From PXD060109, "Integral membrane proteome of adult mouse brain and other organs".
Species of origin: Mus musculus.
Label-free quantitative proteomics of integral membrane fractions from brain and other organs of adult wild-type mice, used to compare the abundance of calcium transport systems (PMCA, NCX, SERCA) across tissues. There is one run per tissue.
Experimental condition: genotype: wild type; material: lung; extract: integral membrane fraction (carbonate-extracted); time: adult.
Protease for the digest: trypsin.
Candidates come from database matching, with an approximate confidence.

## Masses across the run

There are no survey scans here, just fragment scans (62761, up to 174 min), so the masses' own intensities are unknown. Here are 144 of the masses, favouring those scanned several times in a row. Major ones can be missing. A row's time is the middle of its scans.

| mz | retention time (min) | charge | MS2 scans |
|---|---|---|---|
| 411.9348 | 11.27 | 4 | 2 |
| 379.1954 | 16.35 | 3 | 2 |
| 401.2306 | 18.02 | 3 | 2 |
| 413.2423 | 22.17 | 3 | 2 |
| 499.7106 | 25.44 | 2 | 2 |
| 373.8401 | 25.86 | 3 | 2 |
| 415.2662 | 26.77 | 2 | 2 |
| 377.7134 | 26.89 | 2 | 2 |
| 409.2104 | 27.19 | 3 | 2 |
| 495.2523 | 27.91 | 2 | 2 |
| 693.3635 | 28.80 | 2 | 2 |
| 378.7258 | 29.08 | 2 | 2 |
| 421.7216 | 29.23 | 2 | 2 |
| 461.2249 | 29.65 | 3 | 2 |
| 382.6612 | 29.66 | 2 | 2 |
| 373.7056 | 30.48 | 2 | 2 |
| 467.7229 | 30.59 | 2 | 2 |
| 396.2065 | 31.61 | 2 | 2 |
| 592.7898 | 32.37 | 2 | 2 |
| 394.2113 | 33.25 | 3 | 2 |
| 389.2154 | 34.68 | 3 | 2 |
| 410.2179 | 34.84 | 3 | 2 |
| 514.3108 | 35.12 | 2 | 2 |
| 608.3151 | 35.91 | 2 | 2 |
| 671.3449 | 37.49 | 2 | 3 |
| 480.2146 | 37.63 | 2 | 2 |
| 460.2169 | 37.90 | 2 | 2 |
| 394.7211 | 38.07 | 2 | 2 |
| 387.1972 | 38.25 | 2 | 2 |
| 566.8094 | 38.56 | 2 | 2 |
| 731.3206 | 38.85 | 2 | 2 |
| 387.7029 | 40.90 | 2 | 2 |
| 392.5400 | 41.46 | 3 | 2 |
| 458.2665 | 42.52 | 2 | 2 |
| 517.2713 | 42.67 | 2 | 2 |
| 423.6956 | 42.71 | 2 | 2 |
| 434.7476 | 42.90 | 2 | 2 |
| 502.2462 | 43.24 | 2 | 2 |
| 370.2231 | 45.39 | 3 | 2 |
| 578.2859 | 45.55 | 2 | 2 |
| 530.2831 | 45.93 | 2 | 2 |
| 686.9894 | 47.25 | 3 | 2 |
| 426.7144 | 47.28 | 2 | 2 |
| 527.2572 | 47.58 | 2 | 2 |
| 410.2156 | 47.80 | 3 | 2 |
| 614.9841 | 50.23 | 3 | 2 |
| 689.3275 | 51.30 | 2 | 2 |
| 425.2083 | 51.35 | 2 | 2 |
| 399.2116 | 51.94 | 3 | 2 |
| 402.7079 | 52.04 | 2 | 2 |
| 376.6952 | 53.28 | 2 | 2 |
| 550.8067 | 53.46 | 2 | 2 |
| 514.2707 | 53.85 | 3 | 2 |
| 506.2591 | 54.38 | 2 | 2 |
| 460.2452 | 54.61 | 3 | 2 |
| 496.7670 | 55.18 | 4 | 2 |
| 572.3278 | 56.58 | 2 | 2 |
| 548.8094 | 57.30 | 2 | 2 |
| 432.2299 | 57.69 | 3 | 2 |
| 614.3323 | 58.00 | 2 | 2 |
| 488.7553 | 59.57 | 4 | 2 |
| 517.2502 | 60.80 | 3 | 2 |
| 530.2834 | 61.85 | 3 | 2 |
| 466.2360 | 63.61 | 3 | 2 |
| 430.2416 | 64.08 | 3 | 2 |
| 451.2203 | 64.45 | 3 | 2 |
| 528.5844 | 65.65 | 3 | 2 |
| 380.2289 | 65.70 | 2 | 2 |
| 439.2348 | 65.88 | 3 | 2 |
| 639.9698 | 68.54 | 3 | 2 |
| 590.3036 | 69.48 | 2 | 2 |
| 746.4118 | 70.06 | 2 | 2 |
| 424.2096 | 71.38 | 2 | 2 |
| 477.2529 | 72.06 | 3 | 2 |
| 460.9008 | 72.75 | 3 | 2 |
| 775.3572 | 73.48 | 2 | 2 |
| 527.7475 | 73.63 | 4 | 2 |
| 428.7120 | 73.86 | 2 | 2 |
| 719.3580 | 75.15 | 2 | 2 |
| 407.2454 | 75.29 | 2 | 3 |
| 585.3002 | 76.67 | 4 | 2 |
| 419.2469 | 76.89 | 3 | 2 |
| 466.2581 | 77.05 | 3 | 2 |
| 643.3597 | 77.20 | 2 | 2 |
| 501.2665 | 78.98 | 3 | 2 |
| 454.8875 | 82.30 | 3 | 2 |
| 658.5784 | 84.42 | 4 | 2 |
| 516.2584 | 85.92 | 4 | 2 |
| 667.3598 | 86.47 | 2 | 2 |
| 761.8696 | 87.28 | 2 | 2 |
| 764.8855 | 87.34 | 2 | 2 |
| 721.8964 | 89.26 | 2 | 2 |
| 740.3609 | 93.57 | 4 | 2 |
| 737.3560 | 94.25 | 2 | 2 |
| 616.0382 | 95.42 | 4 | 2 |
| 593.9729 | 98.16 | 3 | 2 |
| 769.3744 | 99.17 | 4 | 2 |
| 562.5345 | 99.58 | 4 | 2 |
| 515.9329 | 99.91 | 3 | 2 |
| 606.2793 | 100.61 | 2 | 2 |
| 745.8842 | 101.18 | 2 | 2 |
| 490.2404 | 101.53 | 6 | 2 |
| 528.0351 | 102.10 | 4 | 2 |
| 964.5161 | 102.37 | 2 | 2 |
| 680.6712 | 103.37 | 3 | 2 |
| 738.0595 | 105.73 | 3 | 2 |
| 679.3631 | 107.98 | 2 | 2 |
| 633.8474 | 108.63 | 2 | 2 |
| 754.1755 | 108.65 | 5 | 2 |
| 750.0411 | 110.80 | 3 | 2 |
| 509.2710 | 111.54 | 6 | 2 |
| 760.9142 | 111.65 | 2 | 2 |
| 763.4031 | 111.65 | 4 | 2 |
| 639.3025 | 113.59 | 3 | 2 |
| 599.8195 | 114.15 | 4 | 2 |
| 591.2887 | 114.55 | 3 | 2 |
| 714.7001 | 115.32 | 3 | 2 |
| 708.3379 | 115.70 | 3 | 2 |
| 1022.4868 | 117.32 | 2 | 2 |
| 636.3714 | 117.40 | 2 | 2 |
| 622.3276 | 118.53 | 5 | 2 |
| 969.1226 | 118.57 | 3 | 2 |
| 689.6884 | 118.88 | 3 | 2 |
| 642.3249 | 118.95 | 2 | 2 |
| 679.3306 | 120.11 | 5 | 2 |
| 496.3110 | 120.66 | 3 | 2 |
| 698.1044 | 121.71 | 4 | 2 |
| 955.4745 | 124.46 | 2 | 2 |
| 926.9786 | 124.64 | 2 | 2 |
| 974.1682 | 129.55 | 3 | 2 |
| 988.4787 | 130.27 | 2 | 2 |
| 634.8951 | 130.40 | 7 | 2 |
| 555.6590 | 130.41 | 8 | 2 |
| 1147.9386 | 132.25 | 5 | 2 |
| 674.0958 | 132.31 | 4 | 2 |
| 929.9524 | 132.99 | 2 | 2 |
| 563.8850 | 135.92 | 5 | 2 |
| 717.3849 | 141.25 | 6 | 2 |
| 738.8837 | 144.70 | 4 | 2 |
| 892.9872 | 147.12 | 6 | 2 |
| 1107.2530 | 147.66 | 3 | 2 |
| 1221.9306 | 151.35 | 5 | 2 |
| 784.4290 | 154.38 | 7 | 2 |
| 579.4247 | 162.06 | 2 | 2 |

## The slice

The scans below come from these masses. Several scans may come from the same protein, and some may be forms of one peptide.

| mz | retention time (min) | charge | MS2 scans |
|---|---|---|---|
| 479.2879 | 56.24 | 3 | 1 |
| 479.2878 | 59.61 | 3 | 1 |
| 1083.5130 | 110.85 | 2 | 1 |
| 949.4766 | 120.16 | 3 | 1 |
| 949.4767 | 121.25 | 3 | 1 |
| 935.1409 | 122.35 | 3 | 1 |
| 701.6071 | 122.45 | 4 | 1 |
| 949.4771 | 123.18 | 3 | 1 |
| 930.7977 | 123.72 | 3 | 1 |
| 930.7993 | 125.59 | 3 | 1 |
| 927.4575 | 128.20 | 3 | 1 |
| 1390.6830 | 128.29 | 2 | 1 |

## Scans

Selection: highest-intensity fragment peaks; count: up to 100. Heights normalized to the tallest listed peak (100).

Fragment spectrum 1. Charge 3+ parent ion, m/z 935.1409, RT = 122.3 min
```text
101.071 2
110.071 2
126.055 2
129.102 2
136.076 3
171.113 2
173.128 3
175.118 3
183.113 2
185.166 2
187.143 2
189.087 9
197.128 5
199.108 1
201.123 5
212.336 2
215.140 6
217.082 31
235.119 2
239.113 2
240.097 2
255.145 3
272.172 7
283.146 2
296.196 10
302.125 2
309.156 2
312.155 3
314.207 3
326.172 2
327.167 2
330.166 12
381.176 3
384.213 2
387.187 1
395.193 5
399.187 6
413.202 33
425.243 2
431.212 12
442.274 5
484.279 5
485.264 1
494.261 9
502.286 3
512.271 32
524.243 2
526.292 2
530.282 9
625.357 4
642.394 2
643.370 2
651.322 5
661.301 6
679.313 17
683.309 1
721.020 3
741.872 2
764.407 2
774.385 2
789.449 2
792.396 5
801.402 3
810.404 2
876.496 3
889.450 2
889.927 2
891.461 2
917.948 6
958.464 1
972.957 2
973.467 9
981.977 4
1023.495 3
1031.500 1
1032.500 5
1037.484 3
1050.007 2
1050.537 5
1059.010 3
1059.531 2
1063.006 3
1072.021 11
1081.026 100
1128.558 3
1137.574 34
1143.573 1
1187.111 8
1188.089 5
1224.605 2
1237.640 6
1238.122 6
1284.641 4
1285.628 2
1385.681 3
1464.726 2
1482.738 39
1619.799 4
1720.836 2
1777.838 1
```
Peak assignments: 175.118 (y1 +R); 272.172 (y2 +P); 442.274 (y4 +GL); 642.394 (y6 +SL); 876.496 (y8 +SF); 1050.537 (y9 +C(pam)); 1137.574 (y10 +S); 1284.641 (y11 +F); 1385.681 (y12 +T); 1482.738 (y13 +P); 741.872 (y13^2+); 1619.799 (y14 +H); 810.404 (y14^2+); 1720.836 (y15 +T); 917.948 (y17^2+ +GG); 981.977 (y18^2+ +Q); 1032.500 (y19^2+ +T); 1081.026 (y20^2+ +P); 1187.111 (y22^2+ +VI); 1237.640 (y23^2+ +T); 217.082 (b2 +SE); 330.166 (b3 +L); 431.212 (b4 +T); 530.282 (b5 +V); 643.370 (b6 +I); 255.145 (y2-17); 1464.726 (y13-18); 801.402 (y14-18^2+); 973.467 (y18-17^2+); 1023.495 (y19-18^2+); 1072.021 (y20-18^2+); 1128.558 (y21-18^2+); 312.155 (b3-18); 413.202 (b4-18); 512.271 (b5-18); 625.357 (b6-18); 189.087 (a2); 502.286 (a5); 171.113 (int(LG)); 173.128 (int(TV-28)); 183.113 (int(TV-18)); 187.143 (int(LT-28)); 197.128 (int(LT-18)); 199.108 (int(PT)); 201.123 (int(TV)); 215.140 (int(LT)); 235.119 (int(HP)); 239.113 (int(TH)); 296.196 (int(LTV-18)); 309.156 (int(PTQ-18)); 314.207 (int(LTV)); 327.167 (int(PTQ)); 101.071 (imm Q); 110.071 (imm H)
Proposed peptides:
#1 SELTVIPTQGGTHPTFSC(pam)SFSLGLPR (prob. 90%)
Protein: Advanced glycosylation end product-specific receptor (Ager, Q62151)

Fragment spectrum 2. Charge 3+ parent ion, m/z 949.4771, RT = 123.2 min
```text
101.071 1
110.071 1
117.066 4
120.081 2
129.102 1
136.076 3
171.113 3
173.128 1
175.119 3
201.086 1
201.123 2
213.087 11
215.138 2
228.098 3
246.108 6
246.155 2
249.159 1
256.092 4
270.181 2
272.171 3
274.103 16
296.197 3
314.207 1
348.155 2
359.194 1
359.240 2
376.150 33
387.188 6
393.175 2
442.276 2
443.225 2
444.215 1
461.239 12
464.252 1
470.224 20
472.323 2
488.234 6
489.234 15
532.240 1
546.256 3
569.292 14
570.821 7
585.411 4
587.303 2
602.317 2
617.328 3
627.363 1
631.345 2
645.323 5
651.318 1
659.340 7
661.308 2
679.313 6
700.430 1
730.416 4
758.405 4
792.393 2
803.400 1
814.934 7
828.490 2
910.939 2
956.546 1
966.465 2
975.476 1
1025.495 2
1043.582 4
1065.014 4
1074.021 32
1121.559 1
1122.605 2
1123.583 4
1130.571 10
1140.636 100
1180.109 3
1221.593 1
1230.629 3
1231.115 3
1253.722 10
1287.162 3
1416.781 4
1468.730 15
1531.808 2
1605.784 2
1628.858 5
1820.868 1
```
Peak assignments: 175.119 (y1 +R); 272.171 (y2 +P); 442.276 (y4 +GL); 1468.730 (y13); 1605.784 (y14 +H); 803.400 (y14^2+); 1820.868 (y17 +GGT); 910.939 (y17^2+); 1025.495 (y19^2+ +TQ); 1074.021 (y20^2+ +P); 1130.571 (y21^2+ +I); 1180.109 (y22^2+ +V); 1230.629 (y23^2+ +T); 1287.162 (y24^2+ +L); 274.103 (b2 +(cam)-SE); 387.188 (b3 +L); 488.234 (b4 +T); 587.303 (b5 +V); 966.465 (y18-17^2+); 1065.014 (y20-18^2+); 1121.559 (y21-18^2+); 256.092 (b2-18); 470.224 (b4-18); 569.292 (b5-18); 117.066 (a1); 246.108 (a2); 359.194 (a3); 296.197 (int(LTV-18)); 314.207 (int(LTV)); 101.071 (imm Q); 110.071 (imm H); 120.081 (imm F)
Proposed peptides:
#1 (cam)-SELTVIPTQGGTHPTFSC(cam)SFSLGLPR (prob. 35%)
#2 SE(cam)LTVIPTQGGTHPTFSC(cam)SFSLGLPR (prob. 5%)
Localization is not certain.
Protein: Advanced glycosylation end product-specific receptor (Ager, Q62151), if the peptide is right

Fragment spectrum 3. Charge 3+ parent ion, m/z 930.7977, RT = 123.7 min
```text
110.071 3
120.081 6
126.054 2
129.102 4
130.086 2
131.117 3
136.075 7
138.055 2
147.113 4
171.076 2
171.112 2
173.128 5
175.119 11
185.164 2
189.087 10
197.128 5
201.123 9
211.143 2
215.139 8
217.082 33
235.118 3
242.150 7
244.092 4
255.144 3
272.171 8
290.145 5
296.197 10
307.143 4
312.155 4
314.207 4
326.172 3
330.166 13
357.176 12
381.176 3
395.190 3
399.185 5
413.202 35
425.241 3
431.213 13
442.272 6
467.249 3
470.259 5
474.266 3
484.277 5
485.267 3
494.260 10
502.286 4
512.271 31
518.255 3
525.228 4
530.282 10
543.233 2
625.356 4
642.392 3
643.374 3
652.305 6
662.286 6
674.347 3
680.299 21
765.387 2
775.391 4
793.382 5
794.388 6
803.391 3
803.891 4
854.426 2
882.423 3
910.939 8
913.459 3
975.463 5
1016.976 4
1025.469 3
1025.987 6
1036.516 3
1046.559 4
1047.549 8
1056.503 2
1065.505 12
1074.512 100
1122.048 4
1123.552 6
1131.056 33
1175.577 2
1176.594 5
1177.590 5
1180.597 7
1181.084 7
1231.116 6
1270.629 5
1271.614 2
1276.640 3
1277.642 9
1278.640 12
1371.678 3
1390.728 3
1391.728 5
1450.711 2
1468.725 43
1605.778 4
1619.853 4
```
Compared with scan 1, this peptide measures about 13.03 Da lighter. The peaks in common include scan 1's b3, b4, b5, b6, y1, y2, y4 and y6. Shifted by that mass, divided by the ion's charge: scan 1's y18^2+ to 975.463, y19^2+ to 1025.987, y20^2+ to 1074.512, y22^2+ to 1180.597, y23^2+ to 1231.116.
Peak assignments: 175.119 (y1 +R); 272.171 (y2 +P); 442.272 (y4 +GL); 642.392 (y6 +SL); 1036.516 (y9 +C(cam)SF); 1123.552 (y10 +S); 1270.629 (y11 +F); 1371.678 (y12 +T); 1468.725 (y13 +P); 1605.778 (y14 +H); 803.391 (y14^2+); 882.423 (y16^2+ +GT); 910.939 (y17^2+ +G); 975.463 (y18^2+ +Q(deam)); 1025.987 (y19^2+ +T); 1074.512 (y20^2+ +P); 1131.056 (y21^2+ +I); 1180.597 (y22^2+ +V); 1231.116 (y23^2+ +T); 217.082 (b2 +SE); 330.166 (b3 +L); 431.213 (b4 +T); 530.282 (b5 +V); 643.374 (b6 +I); 255.144 (y2-17); 1450.711 (y13-18); 794.388 (y14-18^2+); 1016.976 (y19-18^2+); 1065.505 (y20-18^2+); 1122.048 (y21-18^2+); 1278.640 (y24-18^2+); 312.155 (b3-18); 413.202 (b4-18); 512.271 (b5-18); 625.356 (b6-18); 189.087 (a2); 502.286 (a5); 171.112 (int(LG)); 173.128 (int(TV-28)); 197.128 (int(LT-18)); 201.123 (int(TV)); 211.143 (int(IP)); 215.139 (int(LT)); 235.118 (int(HP)); 244.092 (int(Q(deam)GG)); 296.197 (int(LTV-18)); 314.207 (int(LTV)); 110.071 (imm H); 120.081 (imm F); 803.891 (y14^2+ isotope)
Proposed peptides:
#1 SELTVIPTQ(deam)GGTHPTFSC(cam)SFSLGLPR (prob. 99%)
Protein: Advanced glycosylation end product-specific receptor (Ager, Q62151)

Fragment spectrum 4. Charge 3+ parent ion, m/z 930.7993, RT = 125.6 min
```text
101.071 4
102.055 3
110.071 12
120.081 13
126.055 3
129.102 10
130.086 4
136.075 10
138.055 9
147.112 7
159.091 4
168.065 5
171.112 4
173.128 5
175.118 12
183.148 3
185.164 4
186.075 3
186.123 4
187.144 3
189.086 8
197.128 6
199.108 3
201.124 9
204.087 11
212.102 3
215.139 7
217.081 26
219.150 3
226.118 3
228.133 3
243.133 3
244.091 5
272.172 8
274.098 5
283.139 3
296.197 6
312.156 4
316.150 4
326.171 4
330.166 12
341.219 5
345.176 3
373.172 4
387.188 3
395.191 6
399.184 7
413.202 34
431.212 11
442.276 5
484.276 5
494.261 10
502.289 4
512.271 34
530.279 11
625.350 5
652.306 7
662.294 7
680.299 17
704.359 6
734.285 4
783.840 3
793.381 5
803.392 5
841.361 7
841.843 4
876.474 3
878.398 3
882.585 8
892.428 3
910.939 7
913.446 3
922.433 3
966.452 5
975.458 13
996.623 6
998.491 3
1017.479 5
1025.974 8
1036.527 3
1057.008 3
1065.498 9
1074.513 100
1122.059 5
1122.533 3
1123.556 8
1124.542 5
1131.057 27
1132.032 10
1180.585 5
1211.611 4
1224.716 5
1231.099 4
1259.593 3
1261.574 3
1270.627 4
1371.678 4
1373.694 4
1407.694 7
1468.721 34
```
Same precursor as scan 3, but 2 min later. Recurring here: that scan's y14^2+, y17^2+, y18^2+, y19^2+, y20^2+, y21^2+, y22^2+ and y23^2+.
Peak assignments: 175.118 (y1 +R); 272.172 (y2 +P); 442.276 (y4 +GL); 1036.527 (y9); 1123.556 (y10 +S); 1270.627 (y11 +F); 1371.678 (y12 +T); 1468.721 (y13 +P); 803.392 (y14^2+ +H); 910.939 (y17^2+ +GGT); 975.458 (y18^2+ +Q(deam)); 1025.974 (y19^2+ +T); 1074.513 (y20^2+ +P); 1131.057 (y21^2+ +I); 1180.585 (y22^2+ +V); 1231.099 (y23^2+ +T); 217.081 (b2 +SE); 330.166 (b3 +L); 431.212 (b4 +T); 530.279 (b5 +V); 966.452 (y18-18^2+); 1017.479 (y19-17^2+); 1065.498 (y20-18^2+); 1122.059 (y21-18^2+); 1122.533 (y21-17^2+); 312.156 (b3-18); 413.202 (b4-18); 512.271 (b5-18); 625.350 (b6-18); 189.086 (a2); 502.289 (a5); 171.112 (int(LG)); 173.128 (int(TV-28)); 187.144 (int(LT-28)); 197.128 (int(LT-18)); 199.108 (int(PT)); 201.124 (int(TV)); 215.139 (int(LT)); 243.133 (int(EL)); 244.091 (int(Q(deam)GG)); 102.055 (imm E); 110.071 (imm H); 120.081 (imm F)
Proposed peptides:
#1 SELTVIPTQ(deam)GGTHPTFSC(cam)SFSLGLPR (prob. 98%)
Protein: Advanced glycosylation end product-specific receptor (Ager, Q62151)

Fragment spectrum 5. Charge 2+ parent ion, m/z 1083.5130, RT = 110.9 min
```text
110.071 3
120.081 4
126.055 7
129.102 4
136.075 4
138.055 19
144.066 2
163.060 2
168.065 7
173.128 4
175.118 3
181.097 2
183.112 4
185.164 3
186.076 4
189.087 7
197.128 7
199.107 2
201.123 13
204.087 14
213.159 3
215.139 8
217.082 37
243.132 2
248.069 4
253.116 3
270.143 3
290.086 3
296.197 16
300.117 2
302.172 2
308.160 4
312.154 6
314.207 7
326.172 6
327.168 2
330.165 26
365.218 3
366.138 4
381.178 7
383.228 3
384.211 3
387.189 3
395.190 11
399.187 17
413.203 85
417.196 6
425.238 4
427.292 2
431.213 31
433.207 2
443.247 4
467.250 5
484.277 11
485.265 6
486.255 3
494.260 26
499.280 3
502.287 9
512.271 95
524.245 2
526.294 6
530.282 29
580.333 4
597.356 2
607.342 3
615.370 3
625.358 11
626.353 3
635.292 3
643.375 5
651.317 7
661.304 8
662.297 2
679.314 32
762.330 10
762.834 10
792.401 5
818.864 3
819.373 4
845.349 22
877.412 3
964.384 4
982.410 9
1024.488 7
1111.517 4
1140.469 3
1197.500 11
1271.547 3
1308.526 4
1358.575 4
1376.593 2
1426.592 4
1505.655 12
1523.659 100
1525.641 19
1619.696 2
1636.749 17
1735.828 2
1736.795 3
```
Relative to scan 3, this peptide measures about 624.36 Da lighter. Recurring here: scan 3's b2, b3, b4, b5 and b6. Moved by the same mass, divided by the ion's charge: that scan's y20^2+ to 762.330 (y14^2+ here), y21^2+ to 818.864 (y15^2+ here).
Peak assignments: 253.116 (y2 +SF); 845.349 (y7); 982.410 (y8 +H); 1140.469 (y10 +GT); 1197.500 (y11 +G); 1426.592 (y13 +TQ); 1523.659 (y14 +P); 762.330 (y14^2+); 1636.749 (y15 +I); 818.864 (y15^2+); 1735.828 (y16 +V); 217.082 (b2 +SE); 330.165 (b3 +L); 431.213 (b4 +T); 530.282 (b5 +V); 643.375 (b6 +I); 964.384 (y8-18); 1308.526 (y12-17); 1505.655 (y14-18); 1619.696 (y15-17); 312.154 (b3-18); 413.203 (b4-18); 512.271 (b5-18); 625.358 (b6-18); 189.087 (a2); 302.172 (a3); 502.287 (a5); 615.370 (a6); 173.128 (int(TV-28)); 181.097 (int(PT-18)); 183.112 (int(TV-18)); 185.164 (int(VI-28)); 197.128 (int(LT-18)); 199.107 (int(PT)); 201.123 (int(TV)); 213.159 (int(VI)); 215.139 (int(LT)); 243.132 (int(EL)); 248.069 (int(SC(cam))); 296.197 (int(LTV-18)); 314.207 (int(LTV)); 327.168 (int(PTQ)); 427.292 (int(LTVI)); 433.207 (int(PTFS)); 443.247 (int(ELTV)); 110.071 (imm H); 120.081 (imm F); 762.834 (y14^2+ isotope); 819.373 (y15^2+ isotope)
Proposed peptides:
#1 SELTVIPTQGGTHPTFSC(cam)SF (prob. 99%)
Protein: Advanced glycosylation end product-specific receptor (Ager, Q62151)

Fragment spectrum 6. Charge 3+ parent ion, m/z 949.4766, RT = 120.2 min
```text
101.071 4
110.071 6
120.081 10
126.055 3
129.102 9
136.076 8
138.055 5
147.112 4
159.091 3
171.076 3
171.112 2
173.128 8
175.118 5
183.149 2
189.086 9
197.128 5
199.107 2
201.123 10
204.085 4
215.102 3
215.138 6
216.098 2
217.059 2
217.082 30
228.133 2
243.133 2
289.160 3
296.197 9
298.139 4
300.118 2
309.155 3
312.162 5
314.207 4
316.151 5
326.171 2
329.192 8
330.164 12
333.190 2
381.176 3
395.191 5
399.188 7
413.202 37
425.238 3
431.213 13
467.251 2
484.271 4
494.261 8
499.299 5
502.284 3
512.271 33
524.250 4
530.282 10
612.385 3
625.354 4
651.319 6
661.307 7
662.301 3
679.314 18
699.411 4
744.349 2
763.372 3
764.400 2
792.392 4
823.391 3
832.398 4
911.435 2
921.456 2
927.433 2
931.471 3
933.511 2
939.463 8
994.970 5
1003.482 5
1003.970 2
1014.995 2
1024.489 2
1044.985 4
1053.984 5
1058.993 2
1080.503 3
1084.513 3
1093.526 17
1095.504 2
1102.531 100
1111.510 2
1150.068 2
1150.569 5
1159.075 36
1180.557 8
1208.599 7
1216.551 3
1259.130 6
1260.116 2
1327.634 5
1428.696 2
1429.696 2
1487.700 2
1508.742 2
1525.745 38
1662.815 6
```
Peak assignments: none
Proposed peptides: not identified

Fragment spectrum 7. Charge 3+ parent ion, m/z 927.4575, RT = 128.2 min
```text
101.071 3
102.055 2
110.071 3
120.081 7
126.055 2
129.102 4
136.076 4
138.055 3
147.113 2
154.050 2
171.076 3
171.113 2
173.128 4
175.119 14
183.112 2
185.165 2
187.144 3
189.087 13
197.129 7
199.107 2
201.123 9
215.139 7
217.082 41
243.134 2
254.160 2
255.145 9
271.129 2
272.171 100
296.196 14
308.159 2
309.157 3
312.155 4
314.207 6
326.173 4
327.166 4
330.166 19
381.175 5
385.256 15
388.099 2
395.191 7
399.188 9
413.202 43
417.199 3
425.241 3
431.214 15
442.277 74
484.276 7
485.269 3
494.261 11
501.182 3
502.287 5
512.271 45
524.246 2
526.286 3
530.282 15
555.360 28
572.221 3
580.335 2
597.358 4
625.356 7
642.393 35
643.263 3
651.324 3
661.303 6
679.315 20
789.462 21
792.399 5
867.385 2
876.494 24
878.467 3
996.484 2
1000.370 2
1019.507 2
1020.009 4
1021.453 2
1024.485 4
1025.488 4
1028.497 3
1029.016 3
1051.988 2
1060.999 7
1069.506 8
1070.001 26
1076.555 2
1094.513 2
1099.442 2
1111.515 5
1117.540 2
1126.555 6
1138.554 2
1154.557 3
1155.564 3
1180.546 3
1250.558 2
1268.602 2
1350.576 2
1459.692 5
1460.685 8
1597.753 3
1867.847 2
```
Compared with scan 3, the neutral mass is about 10.02 Da lighter. Shared peaks include scan 3's b2, b3, b4, b5, y1, y2, y4 and y6. Moved by the same mass, divided by the ion's charge: that scan's y20^2+ to 1069.506.
Peak assignments: 175.119 (y1 +R); 272.171 (y2 +P); 385.256 (y3 +L); 442.277 (y4 +G); 555.360 (y5 +L); 642.393 (y6 +S); 789.462 (y7 +F); 876.494 (y8 +S); 1459.692 (y13); 1069.506 (y20^2+); 217.082 (b2 +SE); 330.166 (b3 +L); 431.214 (b4 +T); 530.282 (b5 +V); 254.160 (y2-18); 255.145 (y2-17); 1117.540 (y21-17^2+); 312.155 (b3-18); 413.202 (b4-18); 512.271 (b5-18); 625.356 (b6-18); 189.087 (a2); 502.287 (a5); 171.113 (int(LG)); 173.128 (int(TV-28)); 183.112 (int(TV-18)); 187.144 (int(LT-28)); 197.129 (int(LT-18)); 199.107 (int(PT)); 201.123 (int(TV)); 215.139 (int(LT)); 243.134 (int(EL)); 296.196 (int(LTV-18)); 309.157 (int(PTQ-18)); 314.207 (int(LTV)); 327.166 (int(PTQ)); 101.071 (imm Q); 102.055 (imm E); 110.071 (imm H); 120.081 (imm F); 1460.685 (y13 isotope)
Proposed peptides:
#1 SELTVIPTQGGTHPTFSC(triox)SFSLGLPR (prob. 85%)
Protein: Advanced glycosylation end product-specific receptor (Ager, Q62151)

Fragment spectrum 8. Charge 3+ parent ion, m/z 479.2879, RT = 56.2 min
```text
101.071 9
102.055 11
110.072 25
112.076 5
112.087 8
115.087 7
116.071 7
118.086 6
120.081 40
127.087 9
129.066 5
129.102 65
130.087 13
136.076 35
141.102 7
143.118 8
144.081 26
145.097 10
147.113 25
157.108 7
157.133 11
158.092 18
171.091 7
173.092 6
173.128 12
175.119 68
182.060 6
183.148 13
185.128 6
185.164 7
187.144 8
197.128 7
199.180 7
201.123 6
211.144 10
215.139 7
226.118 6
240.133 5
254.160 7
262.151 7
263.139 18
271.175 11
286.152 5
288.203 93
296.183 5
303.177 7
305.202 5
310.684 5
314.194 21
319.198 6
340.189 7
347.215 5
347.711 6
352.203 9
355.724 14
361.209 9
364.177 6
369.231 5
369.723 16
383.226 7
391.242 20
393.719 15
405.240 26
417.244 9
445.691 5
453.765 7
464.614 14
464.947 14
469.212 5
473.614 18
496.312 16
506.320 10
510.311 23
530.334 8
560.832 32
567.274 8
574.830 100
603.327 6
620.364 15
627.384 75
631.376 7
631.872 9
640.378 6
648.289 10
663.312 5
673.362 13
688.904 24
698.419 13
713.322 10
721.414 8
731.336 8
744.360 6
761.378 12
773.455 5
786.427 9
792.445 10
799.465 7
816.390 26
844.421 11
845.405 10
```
Peak assignments: 175.119 (y1 +R); 288.203 (y2 +L); 417.244 (y3 +Q(deam)); 530.334 (y4 +I); 627.384 (y5 +P); 314.194 (y5^2+); 698.419 (y6 +A); 799.465 (y7 +T); 640.378 (y11^2+); 157.108 (b2^2+ +RR); 319.198 (b5^2+ +PLN); 369.723 (b6^2+ +T); 405.240 (b7^2+ +A); 453.765 (b8^2+ +P); 510.311 (b9^2+ +I); 574.830 (b10^2+ +Q(deam)); 631.376 (b11^2+ +L); 158.092 (y1-17); 271.175 (y2-17); 631.872 (y11-17^2+); 296.183 (b2-17); 506.320 (b4-17); 620.364 (b5-17); 310.684 (b5-17^2+); 721.414 (b6-17); 361.209 (b6-17^2+); 792.445 (b7-17); 473.614 (prec-17^3+); 145.097 (int(TA-28)); 173.092 (int(TA)); 183.148 (int(PL-28)); 211.144 (int(PL)); 254.160 (int(RP)); 340.189 (int(PIQ(deam))); 383.226 (int(TAPI)); 112.087 (imm R-17)
Proposed peptides:
#1 RRPLNTAPIQ(deam)LR (prob. 99%)
Protein: Advanced glycosylation end product-specific receptor (Ager, Q62151)

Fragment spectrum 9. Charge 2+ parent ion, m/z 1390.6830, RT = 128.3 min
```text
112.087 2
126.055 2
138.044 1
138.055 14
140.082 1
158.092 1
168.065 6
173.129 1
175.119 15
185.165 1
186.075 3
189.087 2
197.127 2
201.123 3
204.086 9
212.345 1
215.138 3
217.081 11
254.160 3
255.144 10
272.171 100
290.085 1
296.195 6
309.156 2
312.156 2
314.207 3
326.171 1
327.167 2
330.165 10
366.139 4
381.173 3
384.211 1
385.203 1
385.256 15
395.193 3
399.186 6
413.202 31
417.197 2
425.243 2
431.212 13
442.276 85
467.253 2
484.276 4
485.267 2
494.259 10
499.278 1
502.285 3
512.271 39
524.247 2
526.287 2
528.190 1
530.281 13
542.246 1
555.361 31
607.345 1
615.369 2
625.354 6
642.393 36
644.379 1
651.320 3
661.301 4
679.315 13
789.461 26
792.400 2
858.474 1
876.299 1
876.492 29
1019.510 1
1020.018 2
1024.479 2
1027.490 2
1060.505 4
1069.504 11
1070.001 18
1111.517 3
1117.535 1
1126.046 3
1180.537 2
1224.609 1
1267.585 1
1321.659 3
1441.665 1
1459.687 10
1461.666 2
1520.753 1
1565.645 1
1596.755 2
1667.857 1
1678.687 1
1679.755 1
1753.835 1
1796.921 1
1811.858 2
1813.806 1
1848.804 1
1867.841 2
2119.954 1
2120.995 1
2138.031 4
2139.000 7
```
The same neutral mass as scan 7, in a different charge state and at about the same time. The peaks in common include scan 7's y3, y4, y5, y6, y7, y8, y13 and y20^2+.
Peak assignments: 175.119 (y1 +R); 272.171 (y2 +P); 385.256 (y3 +L); 442.276 (y4 +G); 555.361 (y5 +L); 642.393 (y6 +S); 789.461 (y7 +F); 876.492 (y8 +S); 1027.490 (y9 +C(triox)); 1459.687 (y13); 1596.755 (y14 +H); 1069.504 (y20^2+); 1126.046 (y21^2+ +I); 217.081 (b2 +SE); 330.165 (b3 +L); 431.212 (b4 +T); 530.281 (b5 +V); 158.092 (y1-17); 254.160 (y2-18); 255.144 (y2-17); 1441.665 (y13-18); 1060.505 (y20-18^2+); 1117.535 (y21-17^2+); 312.156 (b3-18); 413.202 (b4-18); 512.271 (b5-18); 625.354 (b6-18); 189.087 (a2); 502.285 (a5); 173.129 (int(TV-28)); 197.127 (int(LT-18)); 201.123 (int(TV)); 215.138 (int(LT)); 296.195 (int(LTV-18)); 309.156 (int(PTQ-18)); 314.207 (int(LTV)); 327.167 (int(PTQ)); 112.087 (imm R-17); 1070.001 (y20^2+ isotope)
Proposed peptides:
#1 SELTVIPTQGGTHPTFSC(triox)SFSLGLPR (prob. 90%)
Protein: Advanced glycosylation end product-specific receptor (Ager, Q62151)

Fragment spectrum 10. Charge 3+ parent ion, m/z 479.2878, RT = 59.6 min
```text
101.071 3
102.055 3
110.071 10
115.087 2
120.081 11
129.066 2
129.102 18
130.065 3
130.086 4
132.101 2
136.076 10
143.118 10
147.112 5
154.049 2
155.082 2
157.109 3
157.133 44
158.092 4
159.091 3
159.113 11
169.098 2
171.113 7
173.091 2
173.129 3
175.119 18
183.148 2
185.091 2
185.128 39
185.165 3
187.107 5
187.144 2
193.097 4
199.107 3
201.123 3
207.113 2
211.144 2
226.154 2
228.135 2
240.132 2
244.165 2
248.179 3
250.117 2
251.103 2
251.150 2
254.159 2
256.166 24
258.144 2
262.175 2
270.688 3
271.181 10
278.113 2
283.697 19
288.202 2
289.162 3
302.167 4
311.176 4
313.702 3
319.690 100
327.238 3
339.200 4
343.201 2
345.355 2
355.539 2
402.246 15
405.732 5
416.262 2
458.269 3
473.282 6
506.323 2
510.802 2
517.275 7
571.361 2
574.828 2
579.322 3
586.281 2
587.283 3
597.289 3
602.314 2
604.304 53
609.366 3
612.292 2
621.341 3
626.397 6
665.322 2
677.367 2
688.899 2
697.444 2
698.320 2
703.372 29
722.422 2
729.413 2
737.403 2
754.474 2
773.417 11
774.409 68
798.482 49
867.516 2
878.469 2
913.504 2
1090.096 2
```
The same precursor as scan 8, but 3 min later. A modification may sit on another residue here, which would move the fragments between the two sites. Shared peaks include scan 8's b2^2+, b10^2+, y1 and y2.
Peak assignments: 175.119 (y1 +R); 288.202 (y2 +L); 416.262 (y3 +Q); 626.397 (y5 +PI); 313.702 (y5^2+); 798.482 (y7 +TA); 913.504 (y8 +N(deam)); 157.109 (b2^2+ +RR); 262.175 (b4^2+ +PL); 319.690 (b5^2+ +N(deam)); 405.732 (b7^2+ +TA); 510.802 (b9^2+ +PI); 574.828 (b10^2+ +Q); 158.092 (y1-17); 609.366 (y5-17); 506.323 (b4-17); 621.341 (b5-17); 311.176 (b5-17^2+); 473.282 (prec-18^3+); 339.200 (int(PIQ)); 101.071 (imm Q)
Proposed peptides:
#1 RRPLN(deam)TAPIQLR (prob. 99%)
Protein: Advanced glycosylation end product-specific receptor (Ager, Q62151)

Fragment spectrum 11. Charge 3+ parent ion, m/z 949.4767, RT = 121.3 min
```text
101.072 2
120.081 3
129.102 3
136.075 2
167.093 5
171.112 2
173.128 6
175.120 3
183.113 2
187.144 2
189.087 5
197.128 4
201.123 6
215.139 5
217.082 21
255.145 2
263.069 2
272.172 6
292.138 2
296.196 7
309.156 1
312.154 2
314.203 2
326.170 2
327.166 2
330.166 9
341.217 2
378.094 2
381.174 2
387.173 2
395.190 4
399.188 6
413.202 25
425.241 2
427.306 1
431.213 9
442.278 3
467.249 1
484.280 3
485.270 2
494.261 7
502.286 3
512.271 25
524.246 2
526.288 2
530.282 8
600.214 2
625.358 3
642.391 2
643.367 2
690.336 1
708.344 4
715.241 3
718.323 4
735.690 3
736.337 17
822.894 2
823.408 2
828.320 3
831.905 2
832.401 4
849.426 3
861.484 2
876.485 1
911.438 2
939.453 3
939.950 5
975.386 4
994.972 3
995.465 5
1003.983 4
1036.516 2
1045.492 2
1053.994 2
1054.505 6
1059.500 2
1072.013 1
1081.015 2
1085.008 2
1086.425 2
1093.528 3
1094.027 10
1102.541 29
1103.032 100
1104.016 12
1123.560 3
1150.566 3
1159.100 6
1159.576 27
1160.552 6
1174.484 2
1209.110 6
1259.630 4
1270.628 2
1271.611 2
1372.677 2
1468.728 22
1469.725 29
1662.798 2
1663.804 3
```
Relative to scan 1, this peptide measures about 43.01 Da heavier. The peaks in common include that scan's b4, b5, b6, y1, y2, y4, y6 and y8. Shifted by that mass, divided by the ion's charge: scan 1's y14 to 1662.798, y14^2+ to 831.905, y17^2+ to 939.453, y19^2+ to 1053.994, y20^2+ to 1102.541.
Peak assignments: 175.120 (y1 +R); 272.172 (y2 +P); 442.278 (y4 +GL); 642.391 (y6 +SL); 876.485 (y8 +SF); 1036.516 (y9 +C(cam)); 1123.560 (y10 +S); 1270.628 (y11 +F); 1468.728 (y13 +PT); 1662.798 (y14 +H(cam)); 831.905 (y14^2+); 939.453 (y17^2+ +GGT); 1053.994 (y19^2+ +TQ); 1102.541 (y20^2+ +P); 217.082 (b2 +SE); 330.166 (b3 +L); 431.213 (b4 +T); 530.282 (b5 +V); 643.367 (b6 +I); 1103.032 (b20^2+); 255.145 (y2-17); 822.894 (y14-18^2+); 994.972 (y18-17^2+); 1045.492 (y19-17^2+); 1093.528 (y20-18^2+); 1150.566 (y21-17^2+); 312.154 (b3-18); 413.202 (b4-18); 512.271 (b5-18); 625.358 (b6-18); 1094.027 (b20-18^2+); 189.087 (a2); 502.286 (a5); 171.112 (int(LG)); 173.128 (int(TV-28)); 183.113 (int(TV-18)); 187.144 (int(LT-28)); 197.128 (int(LT-18)); 201.123 (int(TV)); 215.139 (int(LT)); 292.138 (int(H(cam)P)); 309.156 (int(PTQ-18)); 327.166 (int(PTQ)); 101.072 (imm Q); 120.081 (imm F); 939.950 (y17^2+ isotope); 995.465 (y18-17^2+ isotope); 1469.725 (y13 isotope); 1663.804 (y14 isotope)
Proposed peptides:
#1 SELTVIPTQGGTH(cam)PTFSC(cam)SFSLGLPR (prob. 90%)
Protein: Advanced glycosylation end product-specific receptor (Ager, Q62151)

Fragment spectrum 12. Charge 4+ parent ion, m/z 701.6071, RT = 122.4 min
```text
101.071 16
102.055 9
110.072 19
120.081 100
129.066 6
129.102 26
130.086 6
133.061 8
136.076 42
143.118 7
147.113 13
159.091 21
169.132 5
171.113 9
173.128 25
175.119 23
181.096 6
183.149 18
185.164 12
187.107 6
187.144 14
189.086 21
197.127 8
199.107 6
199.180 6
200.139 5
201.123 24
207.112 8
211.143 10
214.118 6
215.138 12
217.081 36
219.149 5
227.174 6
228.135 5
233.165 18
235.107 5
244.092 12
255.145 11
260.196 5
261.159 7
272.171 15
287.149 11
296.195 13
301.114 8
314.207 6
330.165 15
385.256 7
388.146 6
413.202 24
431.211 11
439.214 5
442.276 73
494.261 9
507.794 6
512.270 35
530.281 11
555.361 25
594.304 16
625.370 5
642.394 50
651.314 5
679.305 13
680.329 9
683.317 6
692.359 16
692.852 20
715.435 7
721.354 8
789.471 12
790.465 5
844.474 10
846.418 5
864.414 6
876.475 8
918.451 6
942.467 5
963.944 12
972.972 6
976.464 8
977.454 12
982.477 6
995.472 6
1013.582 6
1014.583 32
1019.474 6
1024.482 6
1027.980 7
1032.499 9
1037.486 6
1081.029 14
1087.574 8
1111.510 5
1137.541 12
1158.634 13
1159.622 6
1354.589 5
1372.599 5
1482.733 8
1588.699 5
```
Same neutral mass as scan 1, at another charge and at about the same time. The peaks in common include that scan's b5, y1, y2, y4, y6, y13, y19^2+ and y20^2+.
Peak assignments: 175.119 (y1 +R); 272.171 (y2 +P); 385.256 (y3 +L); 442.276 (y4 +G); 555.361 (y5 +L); 642.394 (y6 +S); 789.471 (y7 +F); 1482.733 (y13); 1032.499 (y19^2+); 1081.029 (y20^2+ +P); 217.081 (b2 +SE); 330.165 (b3 +L); 431.211 (b4 +T); 530.281 (b5 +V); 255.145 (y2-17); 625.370 (y6-17); 972.972 (y18-18^2+); 413.202 (b4-18); 512.270 (b5-18); 189.086 (a2); 143.118 (int(LG-28)); 171.113 (int(LG)); 173.128 (int(TV-28)); 181.096 (int(PT-18)); 183.149 (int(IP-28)); 187.144 (int(LT-28)); 197.127 (int(LT-18)); 199.107 (int(PT)); 201.123 (int(TV)); 207.112 (int(FS-28)); 211.143 (int(IP)); 215.138 (int(LT)); 235.107 (int(FS)); 296.195 (int(LTV-18)); 314.207 (int(LTV)); 101.071 (imm Q); 102.055 (imm E); 110.072 (imm H); 120.081 (imm F)
Proposed peptides:
#1 SELTVIPTQGGTHPTFSC(pam)SFSLGLPR (prob. 65%)
Protein: Advanced glycosylation end product-specific receptor (Ager, Q62151), if the peptide is right

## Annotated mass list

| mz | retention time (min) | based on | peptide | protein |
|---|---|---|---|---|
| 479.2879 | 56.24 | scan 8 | RRPLNTAPIQ(deam)LR | Ager |
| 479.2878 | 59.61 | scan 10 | RRPLN(deam)TAPIQLR | Ager |
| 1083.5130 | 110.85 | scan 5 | SELTVIPTQGGTHPTFSC(cam)SF | Ager |
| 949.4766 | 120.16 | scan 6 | unknown | - |
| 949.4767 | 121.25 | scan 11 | SELTVIPTQGGTH(cam)PTFSC(cam)SFSLGLPR | Ager |
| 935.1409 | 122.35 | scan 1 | SELTVIPTQGGTHPTFSC(pam)SFSLGLPR | Ager |
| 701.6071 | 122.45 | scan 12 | SELTVIPTQGGTHPTFSC(pam)SFSLGLPR (uncertain) | Ager, if the peptide is right |
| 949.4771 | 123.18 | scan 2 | (cam)-SELTVIPTQGGTHPTFSC(cam)SFSLGLPR (only a guess) | Ager, if the peptide is right |
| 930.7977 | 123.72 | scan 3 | SELTVIPTQ(deam)GGTHPTFSC(cam)SFSLGLPR | Ager |
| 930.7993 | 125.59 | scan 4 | SELTVIPTQ(deam)GGTHPTFSC(cam)SFSLGLPR | Ager |
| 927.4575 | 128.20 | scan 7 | SELTVIPTQGGTHPTFSC(triox)SFSLGLPR | Ager |
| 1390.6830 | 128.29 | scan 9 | SELTVIPTQGGTHPTFSC(triox)SFSLGLPR | Ager |

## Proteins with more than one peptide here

- Scans 1, 3, 4, 5, 7, 8, 9, 10 and 11: 3 peptides of Advanced glycosylation end product-specific receptor (Ager, Q62151). These scans cover residues 189-226 of its 402 residues. Scans 2 and 12 may belong here too.